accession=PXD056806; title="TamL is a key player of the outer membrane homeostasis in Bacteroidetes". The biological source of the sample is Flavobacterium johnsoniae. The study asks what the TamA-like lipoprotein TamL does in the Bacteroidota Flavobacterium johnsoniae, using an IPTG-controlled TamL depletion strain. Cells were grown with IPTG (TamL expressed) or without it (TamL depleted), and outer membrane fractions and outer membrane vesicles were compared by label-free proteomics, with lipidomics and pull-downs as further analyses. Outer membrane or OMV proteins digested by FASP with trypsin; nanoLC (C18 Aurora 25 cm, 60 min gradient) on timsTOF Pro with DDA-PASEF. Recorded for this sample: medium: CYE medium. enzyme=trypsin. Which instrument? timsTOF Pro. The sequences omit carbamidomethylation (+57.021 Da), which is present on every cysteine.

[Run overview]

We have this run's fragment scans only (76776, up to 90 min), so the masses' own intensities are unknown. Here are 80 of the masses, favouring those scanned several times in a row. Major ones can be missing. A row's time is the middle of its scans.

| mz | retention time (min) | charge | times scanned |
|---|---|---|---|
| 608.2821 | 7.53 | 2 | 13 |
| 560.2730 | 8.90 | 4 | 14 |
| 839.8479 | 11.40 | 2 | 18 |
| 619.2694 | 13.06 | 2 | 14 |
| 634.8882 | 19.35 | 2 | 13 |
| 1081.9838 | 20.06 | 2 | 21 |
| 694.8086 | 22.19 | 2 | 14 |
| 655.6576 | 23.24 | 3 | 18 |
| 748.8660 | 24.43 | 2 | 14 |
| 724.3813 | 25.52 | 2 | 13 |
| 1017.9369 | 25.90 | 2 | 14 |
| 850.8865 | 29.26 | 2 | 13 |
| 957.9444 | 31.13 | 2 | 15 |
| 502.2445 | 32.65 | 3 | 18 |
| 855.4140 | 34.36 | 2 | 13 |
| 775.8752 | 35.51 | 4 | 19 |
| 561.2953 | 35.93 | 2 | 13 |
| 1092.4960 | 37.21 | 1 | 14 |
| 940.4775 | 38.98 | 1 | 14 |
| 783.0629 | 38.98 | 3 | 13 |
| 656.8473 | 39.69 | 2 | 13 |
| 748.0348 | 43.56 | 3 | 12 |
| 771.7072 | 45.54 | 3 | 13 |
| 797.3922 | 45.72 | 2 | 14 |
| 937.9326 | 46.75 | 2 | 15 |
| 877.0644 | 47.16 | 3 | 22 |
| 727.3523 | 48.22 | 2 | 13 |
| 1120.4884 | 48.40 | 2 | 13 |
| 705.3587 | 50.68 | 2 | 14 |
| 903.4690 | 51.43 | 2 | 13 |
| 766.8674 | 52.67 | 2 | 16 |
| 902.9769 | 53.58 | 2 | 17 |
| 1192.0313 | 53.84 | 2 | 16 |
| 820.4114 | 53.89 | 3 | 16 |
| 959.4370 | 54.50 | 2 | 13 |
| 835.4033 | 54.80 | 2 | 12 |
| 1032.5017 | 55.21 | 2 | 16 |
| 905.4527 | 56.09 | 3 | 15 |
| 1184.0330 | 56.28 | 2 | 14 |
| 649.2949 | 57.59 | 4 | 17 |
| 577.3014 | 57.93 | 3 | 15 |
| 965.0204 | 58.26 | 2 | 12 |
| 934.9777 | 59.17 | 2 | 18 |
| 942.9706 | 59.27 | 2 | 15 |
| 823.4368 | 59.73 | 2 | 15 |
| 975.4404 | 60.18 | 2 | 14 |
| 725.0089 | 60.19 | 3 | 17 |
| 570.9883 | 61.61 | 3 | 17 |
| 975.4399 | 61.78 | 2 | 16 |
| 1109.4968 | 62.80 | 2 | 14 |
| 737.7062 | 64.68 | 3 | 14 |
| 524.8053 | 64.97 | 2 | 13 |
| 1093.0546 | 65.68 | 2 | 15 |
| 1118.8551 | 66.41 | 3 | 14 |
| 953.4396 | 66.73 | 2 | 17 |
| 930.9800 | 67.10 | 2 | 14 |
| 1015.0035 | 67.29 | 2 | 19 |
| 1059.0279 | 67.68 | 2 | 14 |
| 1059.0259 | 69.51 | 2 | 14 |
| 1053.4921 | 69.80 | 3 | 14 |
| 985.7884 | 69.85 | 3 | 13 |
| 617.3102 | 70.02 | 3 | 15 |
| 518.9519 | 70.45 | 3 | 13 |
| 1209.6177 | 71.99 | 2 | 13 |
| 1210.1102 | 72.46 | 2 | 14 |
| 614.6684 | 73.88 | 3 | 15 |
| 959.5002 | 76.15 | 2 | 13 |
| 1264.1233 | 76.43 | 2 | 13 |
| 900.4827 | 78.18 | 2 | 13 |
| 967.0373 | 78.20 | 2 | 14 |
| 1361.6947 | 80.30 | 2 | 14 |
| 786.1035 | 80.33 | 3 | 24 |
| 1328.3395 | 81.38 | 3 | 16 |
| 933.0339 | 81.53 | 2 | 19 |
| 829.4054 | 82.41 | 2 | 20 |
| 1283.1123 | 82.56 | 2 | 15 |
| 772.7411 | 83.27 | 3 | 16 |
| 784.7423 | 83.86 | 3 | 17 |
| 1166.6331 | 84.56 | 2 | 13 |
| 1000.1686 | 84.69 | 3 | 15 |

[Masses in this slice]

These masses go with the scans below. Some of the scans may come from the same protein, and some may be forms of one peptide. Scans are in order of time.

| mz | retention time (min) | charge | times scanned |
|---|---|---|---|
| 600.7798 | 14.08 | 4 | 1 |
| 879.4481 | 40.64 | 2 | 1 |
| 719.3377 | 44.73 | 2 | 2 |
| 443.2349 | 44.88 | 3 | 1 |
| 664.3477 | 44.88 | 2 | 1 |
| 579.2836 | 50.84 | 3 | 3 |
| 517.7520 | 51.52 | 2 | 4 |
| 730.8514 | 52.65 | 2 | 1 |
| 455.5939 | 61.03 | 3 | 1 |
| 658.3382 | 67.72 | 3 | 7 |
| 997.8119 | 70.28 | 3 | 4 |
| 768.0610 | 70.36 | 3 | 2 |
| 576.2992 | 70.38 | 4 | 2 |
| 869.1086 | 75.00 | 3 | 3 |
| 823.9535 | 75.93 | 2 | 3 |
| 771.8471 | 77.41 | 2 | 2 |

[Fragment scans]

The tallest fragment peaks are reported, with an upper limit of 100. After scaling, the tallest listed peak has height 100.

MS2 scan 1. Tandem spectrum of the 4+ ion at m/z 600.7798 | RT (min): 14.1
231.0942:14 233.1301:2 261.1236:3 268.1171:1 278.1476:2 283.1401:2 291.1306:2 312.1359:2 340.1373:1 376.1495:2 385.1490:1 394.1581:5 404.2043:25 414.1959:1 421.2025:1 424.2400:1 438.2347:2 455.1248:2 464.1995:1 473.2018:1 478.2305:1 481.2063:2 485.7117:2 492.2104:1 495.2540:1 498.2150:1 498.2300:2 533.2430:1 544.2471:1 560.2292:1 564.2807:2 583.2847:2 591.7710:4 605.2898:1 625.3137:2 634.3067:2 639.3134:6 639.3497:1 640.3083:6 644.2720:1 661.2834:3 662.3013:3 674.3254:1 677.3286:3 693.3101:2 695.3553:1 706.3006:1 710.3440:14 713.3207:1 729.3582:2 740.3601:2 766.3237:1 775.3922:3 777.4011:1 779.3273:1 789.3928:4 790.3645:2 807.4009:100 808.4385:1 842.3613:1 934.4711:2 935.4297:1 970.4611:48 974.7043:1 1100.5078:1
ID: unknown

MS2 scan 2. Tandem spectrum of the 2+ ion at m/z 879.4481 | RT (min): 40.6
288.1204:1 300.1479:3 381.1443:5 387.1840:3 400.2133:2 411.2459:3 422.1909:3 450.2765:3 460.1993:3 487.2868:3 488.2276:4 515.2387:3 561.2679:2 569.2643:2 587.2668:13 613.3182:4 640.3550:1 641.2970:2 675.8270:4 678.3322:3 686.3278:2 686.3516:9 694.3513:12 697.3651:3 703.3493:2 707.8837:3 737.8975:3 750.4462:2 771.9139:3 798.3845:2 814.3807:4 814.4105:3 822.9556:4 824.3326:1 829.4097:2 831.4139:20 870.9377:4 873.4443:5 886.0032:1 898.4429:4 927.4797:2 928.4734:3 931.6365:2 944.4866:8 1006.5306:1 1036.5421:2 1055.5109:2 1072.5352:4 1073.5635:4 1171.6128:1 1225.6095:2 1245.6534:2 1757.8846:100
ID: DTAVEAVQIHGGNGYVK [fairly high]
Source protein: Cyclohex-1-ene-1-carbonyl-CoA dehydrogenase (SAMN05444388_103441, A0A1M5LF86)
Peaks accounted for:
y7: 694.35
y8: 831.41
y9: 944.49
y10: 1072.54
y11: 1171.61
y13(2+): 686.35
b3: 288.12
b4: 387.18
b6: 587.27
b7: 686.33
b8: 814.38
b9: 927.48
y10-NH3: 1055.51
y12-NH3: 1225.61
y12-NH3(2+): 613.32
b6-H2O: 569.26
p-NH3(2+): 870.94

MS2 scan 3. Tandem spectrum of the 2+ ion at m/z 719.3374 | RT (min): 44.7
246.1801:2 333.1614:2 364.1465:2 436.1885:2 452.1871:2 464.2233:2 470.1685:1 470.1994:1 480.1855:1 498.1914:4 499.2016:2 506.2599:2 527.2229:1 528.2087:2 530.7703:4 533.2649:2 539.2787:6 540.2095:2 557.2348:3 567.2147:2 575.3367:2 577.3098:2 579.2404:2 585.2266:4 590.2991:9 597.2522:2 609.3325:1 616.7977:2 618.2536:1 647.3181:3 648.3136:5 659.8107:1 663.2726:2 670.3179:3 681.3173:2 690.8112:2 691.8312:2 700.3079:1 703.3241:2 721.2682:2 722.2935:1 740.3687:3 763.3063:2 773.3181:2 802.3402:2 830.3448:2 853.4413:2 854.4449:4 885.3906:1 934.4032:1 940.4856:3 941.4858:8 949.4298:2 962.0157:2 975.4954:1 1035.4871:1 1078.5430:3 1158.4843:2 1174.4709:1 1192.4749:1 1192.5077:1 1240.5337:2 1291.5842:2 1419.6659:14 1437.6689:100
ID: GSDTHSLMFTDVK [fairly high]
Source protein: Cyclohex-1-ene-1-carbonyl-CoA dehydrogenase (SAMN05444388_103441, A0A1M5LF86)
Peaks accounted for:
y2: 246.18
y5: 609.33
y6: 740.37
y7: 853.44
y8: 940.49
y9(2+): 539.28
y11(2+): 647.32
b5: 498.19
b6: 585.23
b11: 1192.51
b12: 1291.58
y9-NH3(2+): 530.77
b5-H2O: 480.19
b6-H2O: 567.21
b11-H2O: 1174.47
a5: 470.20
a6: 557.23
p: 1437.67

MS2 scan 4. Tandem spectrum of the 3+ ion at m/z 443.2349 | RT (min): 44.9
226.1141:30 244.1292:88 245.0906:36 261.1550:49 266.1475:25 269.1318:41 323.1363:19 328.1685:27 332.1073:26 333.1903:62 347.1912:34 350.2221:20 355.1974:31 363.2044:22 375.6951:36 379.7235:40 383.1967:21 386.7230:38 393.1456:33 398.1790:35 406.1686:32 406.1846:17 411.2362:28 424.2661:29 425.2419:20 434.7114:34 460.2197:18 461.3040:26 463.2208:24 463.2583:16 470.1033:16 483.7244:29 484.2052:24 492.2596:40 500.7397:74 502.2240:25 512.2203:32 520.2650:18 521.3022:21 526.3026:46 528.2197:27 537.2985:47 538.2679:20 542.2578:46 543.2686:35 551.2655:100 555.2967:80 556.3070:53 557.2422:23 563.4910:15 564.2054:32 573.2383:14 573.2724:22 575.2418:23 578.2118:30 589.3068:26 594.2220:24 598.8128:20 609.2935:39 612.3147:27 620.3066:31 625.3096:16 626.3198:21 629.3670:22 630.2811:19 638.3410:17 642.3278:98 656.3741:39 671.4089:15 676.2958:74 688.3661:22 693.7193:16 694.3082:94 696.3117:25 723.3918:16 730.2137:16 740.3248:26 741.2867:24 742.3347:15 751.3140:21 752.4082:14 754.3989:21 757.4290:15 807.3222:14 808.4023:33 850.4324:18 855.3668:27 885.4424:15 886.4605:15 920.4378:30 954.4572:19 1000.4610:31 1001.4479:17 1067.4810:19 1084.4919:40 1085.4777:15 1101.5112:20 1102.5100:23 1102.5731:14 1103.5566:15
ID: IITDDKSFFNK [high]
Source protein: Chain length determinant protein (Fjoh_1029, A5FL56)
Peaks accounted for:
y2: 261.16
y4: 555.30
y5: 642.33
y7: 885.44
y8: 1000.46
y8(2+): 500.74
y9: 1101.51
y9(2+): 551.27
y2-NH3: 244.13
y4-NH3: 538.27
y5-NH3: 625.31
y6-H2O: 752.41
y7-NH3(2+): 434.71
y9-NH3: 1084.49
y9-H2O(2+): 542.26
y10-H2O(2+): 598.81
b4-H2O: 425.24
internal TDD: 332.11
internal KSF: 363.20
y9 M+1: 1102.51

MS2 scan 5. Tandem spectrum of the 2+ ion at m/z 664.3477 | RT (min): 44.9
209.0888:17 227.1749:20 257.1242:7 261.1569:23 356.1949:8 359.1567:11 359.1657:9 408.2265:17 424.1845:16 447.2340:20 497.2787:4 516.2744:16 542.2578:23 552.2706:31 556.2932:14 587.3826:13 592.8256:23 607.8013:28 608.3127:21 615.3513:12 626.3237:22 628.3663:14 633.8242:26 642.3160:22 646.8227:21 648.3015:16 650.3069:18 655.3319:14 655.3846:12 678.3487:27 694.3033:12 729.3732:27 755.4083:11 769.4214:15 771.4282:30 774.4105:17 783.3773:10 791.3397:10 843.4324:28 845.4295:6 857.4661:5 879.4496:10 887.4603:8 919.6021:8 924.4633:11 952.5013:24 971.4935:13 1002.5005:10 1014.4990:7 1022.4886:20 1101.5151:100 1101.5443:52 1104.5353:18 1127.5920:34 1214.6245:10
The same neutral mass as scan 4, in a different charge state and at about the same time. Shared peaks include scan 4's y2, y5 and y9.
ID: IITDDKSFFNK [fairly high]
Source protein: Chain length determinant protein (Fjoh_1029, A5FL56)
Peaks accounted for:
y2: 261.16
y3: 408.23
y5: 642.32
y9: 1101.52
y10: 1214.62
y10(2+): 607.80
b2: 227.17
y9-H2O(2+): 542.26
b7-H2O: 755.41
p-H2O(2+): 655.33
internal DDK: 359.16

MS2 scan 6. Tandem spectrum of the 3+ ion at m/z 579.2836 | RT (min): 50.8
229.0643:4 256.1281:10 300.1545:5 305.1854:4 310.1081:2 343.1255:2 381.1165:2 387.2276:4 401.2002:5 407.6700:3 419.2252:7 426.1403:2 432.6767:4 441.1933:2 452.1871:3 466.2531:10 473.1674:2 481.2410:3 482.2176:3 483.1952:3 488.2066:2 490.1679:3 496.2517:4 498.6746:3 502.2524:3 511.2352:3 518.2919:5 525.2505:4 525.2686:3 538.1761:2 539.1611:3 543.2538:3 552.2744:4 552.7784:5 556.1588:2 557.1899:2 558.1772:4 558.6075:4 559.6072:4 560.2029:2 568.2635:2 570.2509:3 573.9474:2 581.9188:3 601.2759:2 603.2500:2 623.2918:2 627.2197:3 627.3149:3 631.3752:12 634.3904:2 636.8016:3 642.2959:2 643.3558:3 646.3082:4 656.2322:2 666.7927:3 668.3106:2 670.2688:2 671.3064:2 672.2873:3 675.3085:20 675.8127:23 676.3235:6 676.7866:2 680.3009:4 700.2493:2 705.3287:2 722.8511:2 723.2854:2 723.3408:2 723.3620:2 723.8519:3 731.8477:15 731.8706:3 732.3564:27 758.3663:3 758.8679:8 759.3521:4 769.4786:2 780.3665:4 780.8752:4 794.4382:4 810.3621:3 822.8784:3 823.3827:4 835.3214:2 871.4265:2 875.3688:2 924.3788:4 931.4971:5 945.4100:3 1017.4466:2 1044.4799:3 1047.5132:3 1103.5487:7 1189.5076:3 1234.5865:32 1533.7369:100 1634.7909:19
ID: TTAIDMGDHYLVNGTK [high]
Source protein: Cyclohex-1-ene-1-carbonyl-CoA dehydrogenase (SAMN05444388_103441, A0A1M5LF86)
Peaks accounted for:
y3: 305.19
y4: 419.23
y5: 518.29
y6: 631.38
y7: 794.44
y8: 931.50
y8(2+): 466.25
y10: 1103.55
y10(2+): 552.27
y11: 1234.59
y12(2+): 675.31
y13(2+): 731.85
y14: 1533.74
y15: 1634.79
b4: 387.23
b5: 502.25
y12-NH3(2+): 666.79
y13-H2O(2+): 722.85
y13-NH3(2+): 723.34
y14-H2O(2+): 758.37
y14-NH3(2+): 758.87
b3-H2O: 256.13
b9-H2O: 924.38
internal AID: 300.15
internal TAID: 401.20
y12(2+) M+1: 675.81

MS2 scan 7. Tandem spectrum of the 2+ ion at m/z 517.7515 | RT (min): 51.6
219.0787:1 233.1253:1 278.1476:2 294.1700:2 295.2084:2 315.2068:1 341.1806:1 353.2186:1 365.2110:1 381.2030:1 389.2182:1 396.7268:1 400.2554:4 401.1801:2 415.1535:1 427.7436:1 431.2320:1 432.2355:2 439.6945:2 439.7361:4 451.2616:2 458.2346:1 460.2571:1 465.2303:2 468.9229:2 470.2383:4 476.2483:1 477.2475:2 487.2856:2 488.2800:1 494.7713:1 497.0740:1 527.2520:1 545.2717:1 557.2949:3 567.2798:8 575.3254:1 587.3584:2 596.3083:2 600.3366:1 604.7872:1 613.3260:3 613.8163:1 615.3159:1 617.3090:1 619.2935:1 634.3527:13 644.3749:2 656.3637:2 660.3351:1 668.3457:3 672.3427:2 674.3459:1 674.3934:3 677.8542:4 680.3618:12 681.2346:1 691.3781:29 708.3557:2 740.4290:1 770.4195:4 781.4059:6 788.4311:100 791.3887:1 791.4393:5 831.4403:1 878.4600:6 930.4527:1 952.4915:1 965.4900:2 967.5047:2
ID: DMPGFSVGPK [high]
Source protein: Cyclohex-1-ene-1-carbonyl-CoA dehydrogenase (SAMN05444388_103441, A0A1M5LF86)
Peaks accounted for:
y4: 400.26
y5: 487.29
y6: 634.35
y7: 691.38
y8: 788.43
y7-NH3: 674.35
y8-H2O: 770.42
a2: 219.08
internal SVGP: 341.18
internal PGFSVG: 545.27

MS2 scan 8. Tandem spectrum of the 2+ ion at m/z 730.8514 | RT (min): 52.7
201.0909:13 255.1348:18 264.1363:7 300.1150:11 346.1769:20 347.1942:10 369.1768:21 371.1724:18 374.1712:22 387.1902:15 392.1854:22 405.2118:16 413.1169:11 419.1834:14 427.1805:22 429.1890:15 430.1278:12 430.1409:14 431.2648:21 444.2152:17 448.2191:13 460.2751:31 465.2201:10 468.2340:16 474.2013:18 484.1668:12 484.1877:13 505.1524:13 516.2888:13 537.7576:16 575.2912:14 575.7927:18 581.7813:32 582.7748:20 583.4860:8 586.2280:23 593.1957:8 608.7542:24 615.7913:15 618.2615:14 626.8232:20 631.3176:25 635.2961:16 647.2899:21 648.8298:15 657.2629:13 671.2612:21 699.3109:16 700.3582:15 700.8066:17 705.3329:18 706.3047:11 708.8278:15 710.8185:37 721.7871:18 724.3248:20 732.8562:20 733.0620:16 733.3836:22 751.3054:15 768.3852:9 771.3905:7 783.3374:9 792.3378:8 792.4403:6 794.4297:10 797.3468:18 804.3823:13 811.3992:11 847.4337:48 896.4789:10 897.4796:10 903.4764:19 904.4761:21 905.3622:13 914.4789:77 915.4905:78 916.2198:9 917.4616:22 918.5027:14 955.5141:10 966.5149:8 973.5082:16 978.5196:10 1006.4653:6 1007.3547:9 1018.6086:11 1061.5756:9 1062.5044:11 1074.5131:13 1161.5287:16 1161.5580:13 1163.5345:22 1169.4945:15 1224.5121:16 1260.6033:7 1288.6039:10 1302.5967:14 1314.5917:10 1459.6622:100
ID: AEVSCPIEDLAEK [fairly high]
Source protein: 3-hydroxy-3-methylglutaryl coenzyme A reductase (SAMN05444388_101523, A0A1M5GR14)
Peaks accounted for:
y3: 347.19
y4: 460.28
y8: 914.48
y9: 1074.51
y9(2+): 537.76
y10: 1161.56
y11: 1260.60
b2: 201.09
b4: 387.19
b12: 1314.59
y8-H2O: 896.48
b4-H2O: 369.18
y8-H2O M+1: 897.48
y8 M+1: 915.49

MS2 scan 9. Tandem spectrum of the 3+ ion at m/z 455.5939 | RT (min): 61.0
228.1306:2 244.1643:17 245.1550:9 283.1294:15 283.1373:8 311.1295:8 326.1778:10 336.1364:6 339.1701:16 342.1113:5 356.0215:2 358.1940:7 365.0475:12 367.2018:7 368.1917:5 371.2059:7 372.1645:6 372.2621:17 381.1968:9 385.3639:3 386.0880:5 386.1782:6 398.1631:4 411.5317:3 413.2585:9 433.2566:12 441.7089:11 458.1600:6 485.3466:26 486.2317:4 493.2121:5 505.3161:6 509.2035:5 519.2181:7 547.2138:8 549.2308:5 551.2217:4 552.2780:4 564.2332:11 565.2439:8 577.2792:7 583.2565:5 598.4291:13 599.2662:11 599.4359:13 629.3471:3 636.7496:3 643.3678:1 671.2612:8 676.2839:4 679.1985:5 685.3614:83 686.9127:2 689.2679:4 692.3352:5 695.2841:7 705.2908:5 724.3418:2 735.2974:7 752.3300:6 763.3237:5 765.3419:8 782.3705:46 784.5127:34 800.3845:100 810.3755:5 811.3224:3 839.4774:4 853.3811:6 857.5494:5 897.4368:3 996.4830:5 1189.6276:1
ID: unknown

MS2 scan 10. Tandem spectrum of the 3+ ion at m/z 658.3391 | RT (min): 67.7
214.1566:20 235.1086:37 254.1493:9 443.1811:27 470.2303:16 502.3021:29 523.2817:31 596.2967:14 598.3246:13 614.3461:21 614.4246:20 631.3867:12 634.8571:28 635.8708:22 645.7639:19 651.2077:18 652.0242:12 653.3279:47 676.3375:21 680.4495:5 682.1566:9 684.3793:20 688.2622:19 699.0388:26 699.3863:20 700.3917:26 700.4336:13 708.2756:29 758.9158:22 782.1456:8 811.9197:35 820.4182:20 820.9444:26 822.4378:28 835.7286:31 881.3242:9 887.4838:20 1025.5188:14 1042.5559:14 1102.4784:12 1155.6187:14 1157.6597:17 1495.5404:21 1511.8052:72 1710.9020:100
ID: DFAQNELLPGVIERDEK [fairly high]
Source protein: Cyclohex-1-ene-1-carbonyl-CoA dehydrogenase (SAMN05444388_103441, A0A1M5LF86)
Peaks accounted for:
y5: 676.34
y9: 1042.56
y10: 1155.62
y11(2+): 634.86
y12(2+): 699.39
y13: 1511.81
y15: 1710.90
y9-NH3: 1025.52
y14-NH3(2+): 811.92
b6-NH3: 688.26
a2: 235.11
internal PGV: 254.15

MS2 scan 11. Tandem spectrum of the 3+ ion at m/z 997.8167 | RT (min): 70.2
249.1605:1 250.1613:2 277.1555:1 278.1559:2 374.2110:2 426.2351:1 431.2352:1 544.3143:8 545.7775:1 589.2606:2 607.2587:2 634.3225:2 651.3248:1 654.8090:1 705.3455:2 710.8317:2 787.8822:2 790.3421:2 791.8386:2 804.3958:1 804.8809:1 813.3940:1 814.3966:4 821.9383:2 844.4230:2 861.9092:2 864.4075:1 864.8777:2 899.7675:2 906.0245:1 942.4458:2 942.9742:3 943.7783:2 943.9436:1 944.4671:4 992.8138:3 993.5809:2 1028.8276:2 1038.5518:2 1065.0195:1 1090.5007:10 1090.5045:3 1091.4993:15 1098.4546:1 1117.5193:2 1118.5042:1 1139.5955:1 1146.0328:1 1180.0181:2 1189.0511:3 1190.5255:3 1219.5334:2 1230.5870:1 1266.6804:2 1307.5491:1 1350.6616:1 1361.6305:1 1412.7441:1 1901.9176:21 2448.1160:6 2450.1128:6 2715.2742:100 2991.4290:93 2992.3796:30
ID: YLPGLASGQIHGAFCLSEPEAGSDATSQK [fairly high]
Source protein: Cyclohex-1-ene-1-carbonyl-CoA dehydrogenase (SAMN05444388_103441, A0A1M5LF86)
Peaks accounted for:
y9: 864.41
y11: 1090.50
y12: 1219.53
y15(2+): 790.34
y23(2+): 1189.05
y24: 2448.12
y27: 2715.27
b2: 277.16
b3: 374.21
b4: 431.24
b5: 544.31
b14: 1412.74
b18: 1901.92
y23-H2O(2+): 1180.02
b18-H2O(2+): 942.45
b21-NH3(2+): 1091.50
a2: 249.16
p: 2991.43
internal PGLAS: 426.24

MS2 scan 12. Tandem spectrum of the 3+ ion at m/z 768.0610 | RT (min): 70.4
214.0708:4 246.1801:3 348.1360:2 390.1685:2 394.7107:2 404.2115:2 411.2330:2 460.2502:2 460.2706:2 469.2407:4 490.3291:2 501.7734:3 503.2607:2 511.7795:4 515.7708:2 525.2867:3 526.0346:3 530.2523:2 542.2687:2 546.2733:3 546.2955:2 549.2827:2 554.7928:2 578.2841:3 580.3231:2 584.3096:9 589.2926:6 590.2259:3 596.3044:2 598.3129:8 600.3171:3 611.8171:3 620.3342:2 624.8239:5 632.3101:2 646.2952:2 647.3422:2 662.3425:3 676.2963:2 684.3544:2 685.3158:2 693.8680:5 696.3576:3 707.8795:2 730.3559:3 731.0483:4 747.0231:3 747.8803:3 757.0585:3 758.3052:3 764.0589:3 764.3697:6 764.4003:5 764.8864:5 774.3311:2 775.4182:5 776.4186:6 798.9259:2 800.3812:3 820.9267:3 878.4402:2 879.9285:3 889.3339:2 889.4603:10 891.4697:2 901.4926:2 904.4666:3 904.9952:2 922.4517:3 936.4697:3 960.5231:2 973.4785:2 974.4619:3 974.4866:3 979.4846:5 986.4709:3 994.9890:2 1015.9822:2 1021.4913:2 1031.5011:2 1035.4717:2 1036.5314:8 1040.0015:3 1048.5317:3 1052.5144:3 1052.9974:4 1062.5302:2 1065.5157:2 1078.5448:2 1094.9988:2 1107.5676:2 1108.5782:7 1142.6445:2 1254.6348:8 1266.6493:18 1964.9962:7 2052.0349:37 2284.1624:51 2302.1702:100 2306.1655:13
ID: IHSPNKEELFAFNLDSDVVK [high]
Source protein: Cof-like hydrolase (SAMN05444388_12112, A0A1M5VXY7)
Peaks accounted for:
y2: 246.18
y4: 460.27
y6: 662.34
y7: 775.42
y8: 889.46
y9: 1036.53
y10: 1107.57
y11: 1254.63
y12(2+): 684.35
y17: 1965.00
y18: 2052.03
b5: 549.28
b9: 1048.53
b10(2+): 598.31
b11: 1266.65
b13(2+): 764.37
b14(2+): 820.93
b15(2+): 878.44
b17(2+): 979.48
b19(2+): 1078.54
y17-NH3(2+): 974.49
b7-H2O(2+): 394.71
b9-NH3: 1031.50
b9-H2O(2+): 515.77
b10-H2O(2+): 589.29
b11-H2O(2+): 624.82
p: 2302.17
internal PNKE: 469.24

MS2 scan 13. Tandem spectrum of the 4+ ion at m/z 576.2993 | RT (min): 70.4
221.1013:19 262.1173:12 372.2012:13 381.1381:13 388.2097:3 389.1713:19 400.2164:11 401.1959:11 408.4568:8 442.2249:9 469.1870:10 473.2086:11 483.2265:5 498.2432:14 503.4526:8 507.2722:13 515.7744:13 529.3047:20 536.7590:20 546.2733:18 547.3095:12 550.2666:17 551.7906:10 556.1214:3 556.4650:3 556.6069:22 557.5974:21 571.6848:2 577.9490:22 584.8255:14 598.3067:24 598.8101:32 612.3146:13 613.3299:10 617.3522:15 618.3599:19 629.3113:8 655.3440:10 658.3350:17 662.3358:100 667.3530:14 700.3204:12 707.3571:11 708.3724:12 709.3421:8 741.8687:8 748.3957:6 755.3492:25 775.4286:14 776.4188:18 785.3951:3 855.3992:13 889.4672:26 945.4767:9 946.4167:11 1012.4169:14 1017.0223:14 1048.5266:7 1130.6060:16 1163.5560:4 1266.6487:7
The same neutral mass as scan 12, in a different charge state and at about the same time. Shared peaks include that scan's b9, b10(2+), b11, y6, y7 and y8.
ID: IHSPNKEELFAFNLDSDVVK [fairly high]
Source protein: Cof-like hydrolase (SAMN05444388_12112, A0A1M5VXY7)
Peaks accounted for:
y5: 547.31
y6: 662.34
y7: 775.43
y7(2+): 388.21
y8: 889.47
b9: 1048.53
b10(2+): 598.31
b11: 1266.65
b12(2+): 707.36
y5-H2O: 529.30
b9-H2O(2+): 515.77
b10(2+) M+1: 598.81

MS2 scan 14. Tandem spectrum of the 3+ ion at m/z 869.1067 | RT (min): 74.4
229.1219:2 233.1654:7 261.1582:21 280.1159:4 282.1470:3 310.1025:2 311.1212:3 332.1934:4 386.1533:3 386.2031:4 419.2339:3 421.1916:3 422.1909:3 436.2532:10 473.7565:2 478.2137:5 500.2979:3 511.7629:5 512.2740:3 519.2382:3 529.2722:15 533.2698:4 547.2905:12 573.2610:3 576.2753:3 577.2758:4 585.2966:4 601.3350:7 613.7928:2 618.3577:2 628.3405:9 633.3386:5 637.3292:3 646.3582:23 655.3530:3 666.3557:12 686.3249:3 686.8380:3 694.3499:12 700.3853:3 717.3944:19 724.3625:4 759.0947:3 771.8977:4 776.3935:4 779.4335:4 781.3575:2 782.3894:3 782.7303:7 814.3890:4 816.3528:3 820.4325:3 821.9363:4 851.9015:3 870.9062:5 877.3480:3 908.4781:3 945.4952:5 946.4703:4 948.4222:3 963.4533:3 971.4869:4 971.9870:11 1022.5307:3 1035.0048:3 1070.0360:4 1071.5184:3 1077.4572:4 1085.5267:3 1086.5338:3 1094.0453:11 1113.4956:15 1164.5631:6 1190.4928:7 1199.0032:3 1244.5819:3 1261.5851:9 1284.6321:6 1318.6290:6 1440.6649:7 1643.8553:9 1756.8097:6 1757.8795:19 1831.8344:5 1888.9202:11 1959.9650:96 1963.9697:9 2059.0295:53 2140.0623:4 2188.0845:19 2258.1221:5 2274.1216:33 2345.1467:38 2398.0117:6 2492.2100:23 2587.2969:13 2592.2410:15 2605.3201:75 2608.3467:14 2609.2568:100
ID: LFASQVAMDTAVEAVQIHGGNGYVK [high]
Source protein: Cyclohex-1-ene-1-carbonyl-CoA dehydrogenase (SAMN05444388_103441, A0A1M5LF86)
Peaks accounted for:
y6: 637.33
y7: 694.35
y16(2+): 821.94
y17: 1757.88
y18: 1888.92
y19: 1959.97
y20: 2059.03
y21(2+): 1094.05
y22: 2274.12
y23: 2345.15
y23(3+): 782.39
y24: 2492.21
b2: 261.16
b3: 332.19
b4: 419.23
b5: 547.29
b6: 646.36
b7: 717.39
b9: 963.45
b21: 2140.06
y5-NH3(2+): 282.15
y8-NH3: 814.39
y19-H2O(2+): 971.49
y19-NH3(2+): 971.99
y21-NH3(2+): 1085.53
y23-NH3(2+): 1164.56
b5-H2O: 529.27
b6-H2O: 628.34
a2: 233.17
a6: 618.36
p: 2605.32
internal ASQV: 386.20
y23(3+) M+1: 782.73

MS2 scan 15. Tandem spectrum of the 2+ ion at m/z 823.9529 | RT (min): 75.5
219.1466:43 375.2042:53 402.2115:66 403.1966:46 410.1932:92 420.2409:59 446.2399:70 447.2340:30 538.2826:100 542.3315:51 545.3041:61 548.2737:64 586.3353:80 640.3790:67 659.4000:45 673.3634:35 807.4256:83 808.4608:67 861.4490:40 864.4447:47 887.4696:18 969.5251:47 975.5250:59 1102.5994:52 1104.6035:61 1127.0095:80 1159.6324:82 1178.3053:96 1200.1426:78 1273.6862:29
ID: FVQAVQIAEIEPFR [fairly high]
Source protein: 3-hydroxy-3-methylglutaryl coenzyme A reductase (SAMN05444388_101523, A0A1M5GR14)
Peaks accounted for:
y4: 548.27
y7: 861.45
y9: 1102.60
b3: 375.20
b4: 446.24
b5: 545.30
b6: 673.36
y3-NH3: 402.21
a2: 219.15

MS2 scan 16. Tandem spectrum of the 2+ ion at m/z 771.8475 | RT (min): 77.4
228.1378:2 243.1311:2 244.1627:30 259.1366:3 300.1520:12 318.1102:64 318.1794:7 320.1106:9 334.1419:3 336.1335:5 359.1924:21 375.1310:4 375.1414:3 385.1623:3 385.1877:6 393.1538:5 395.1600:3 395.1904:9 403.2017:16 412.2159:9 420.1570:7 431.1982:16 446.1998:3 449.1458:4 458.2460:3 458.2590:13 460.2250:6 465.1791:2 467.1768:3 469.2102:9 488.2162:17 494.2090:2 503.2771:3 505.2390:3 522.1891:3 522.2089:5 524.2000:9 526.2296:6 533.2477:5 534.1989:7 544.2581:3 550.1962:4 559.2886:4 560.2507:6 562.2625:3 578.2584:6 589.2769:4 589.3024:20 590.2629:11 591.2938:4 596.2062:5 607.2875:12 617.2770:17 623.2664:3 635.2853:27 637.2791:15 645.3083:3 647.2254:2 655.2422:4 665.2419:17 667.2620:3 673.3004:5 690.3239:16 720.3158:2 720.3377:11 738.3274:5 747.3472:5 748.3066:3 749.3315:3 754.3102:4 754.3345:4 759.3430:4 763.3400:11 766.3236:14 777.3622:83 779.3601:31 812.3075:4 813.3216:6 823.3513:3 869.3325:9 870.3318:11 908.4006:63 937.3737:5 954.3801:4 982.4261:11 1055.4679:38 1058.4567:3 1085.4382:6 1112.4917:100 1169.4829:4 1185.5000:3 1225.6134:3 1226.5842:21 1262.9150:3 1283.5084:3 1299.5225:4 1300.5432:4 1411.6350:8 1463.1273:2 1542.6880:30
ID: MGELGFMGMMVDPK [high]
Source protein: Cyclohex-1-ene-1-carbonyl-CoA dehydrogenase (SAMN05444388_103441, A0A1M5LF86)
Peaks accounted for:
y2: 244.16
y3: 359.19
y4: 458.26
y5: 589.30
y6: 720.34
y7: 777.36
y8: 908.40
y9: 1055.47
y10: 1112.49
y13: 1411.64
b3: 318.11
b4: 431.20
b5: 488.22
b6: 635.29
b7: 766.32
b8: 823.35
b9: 954.38
b10: 1085.44
b12: 1299.52
y7-H2O: 759.34
b6-H2O: 617.28
b7-H2O: 748.31
a4: 403.20
a5: 460.23
a6: 607.29
a7: 738.33
p-NH3(2+): 763.34
p: 1542.69
internal EL: 243.13
internal GEL: 300.15
internal LGF: 318.18
internal MGM: 320.11
internal FMGM: 467.18

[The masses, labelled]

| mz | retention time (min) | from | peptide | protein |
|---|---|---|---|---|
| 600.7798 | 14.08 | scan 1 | no label | - |
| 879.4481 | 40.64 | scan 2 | DTAVEAVQIHGGNGYVK | Cyclohex-1-ene-1-carbonyl-CoA dehydrogenase (A0A1M5LF86) |
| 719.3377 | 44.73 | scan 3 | GSDTHSLMFTDVK | Cyclohex-1-ene-1-carbonyl-CoA dehydrogenase (A0A1M5LF86) |
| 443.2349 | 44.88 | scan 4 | IITDDKSFFNK | Chain length determinant protein (A5FL56) |
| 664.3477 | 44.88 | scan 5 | IITDDKSFFNK | Chain length determinant protein (A5FL56) |
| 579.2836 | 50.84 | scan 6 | TTAIDMGDHYLVNGTK | Cyclohex-1-ene-1-carbonyl-CoA dehydrogenase (A0A1M5LF86) |
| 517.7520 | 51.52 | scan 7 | DMPGFSVGPK | Cyclohex-1-ene-1-carbonyl-CoA dehydrogenase (A0A1M5LF86) |
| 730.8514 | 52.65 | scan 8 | AEVSCPIEDLAEK | 3-hydroxy-3-methylglutaryl coenzyme A reductase (A0A1M5GR14) |
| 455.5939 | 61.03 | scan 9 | no label | - |
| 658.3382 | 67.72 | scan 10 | DFAQNELLPGVIERDEK | Cyclohex-1-ene-1-carbonyl-CoA dehydrogenase (A0A1M5LF86) |
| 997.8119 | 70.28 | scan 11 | YLPGLASGQIHGAFCLSEPEAGSDATSQK | Cyclohex-1-ene-1-carbonyl-CoA dehydrogenase (A0A1M5LF86) |
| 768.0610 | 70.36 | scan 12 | IHSPNKEELFAFNLDSDVVK | Cof-like hydrolase (A0A1M5VXY7) |
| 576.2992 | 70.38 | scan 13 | IHSPNKEELFAFNLDSDVVK | Cof-like hydrolase (A0A1M5VXY7) |
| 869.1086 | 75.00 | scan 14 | LFASQVAMDTAVEAVQIHGGNGYVK | Cyclohex-1-ene-1-carbonyl-CoA dehydrogenase (A0A1M5LF86) |
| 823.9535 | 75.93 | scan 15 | FVQAVQIAEIEPFR | 3-hydroxy-3-methylglutaryl coenzyme A reductase (A0A1M5GR14) |
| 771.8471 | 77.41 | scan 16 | MGELGFMGMMVDPK | Cyclohex-1-ene-1-carbonyl-CoA dehydrogenase (A0A1M5LF86) |

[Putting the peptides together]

- Scans 2, 3, 6, 7, 10, 11, 14 and 16: 8 peptides of Cyclohex-1-ene-1-carbonyl-CoA dehydrogenase (SAMN05444388_103441, A0A1M5LF86). These scans cover residues 18-34, 45-58, 110-154, 189-198, 206-218 and 321-345 of its 380 residues.
- Scans 8 and 15: 2 peptides of 3-hydroxy-3-methylglutaryl coenzyme A reductase (SAMN05444388_101523, A0A1M5GR14). These scans cover residues 236-248 and 260-273 of its 437 residues.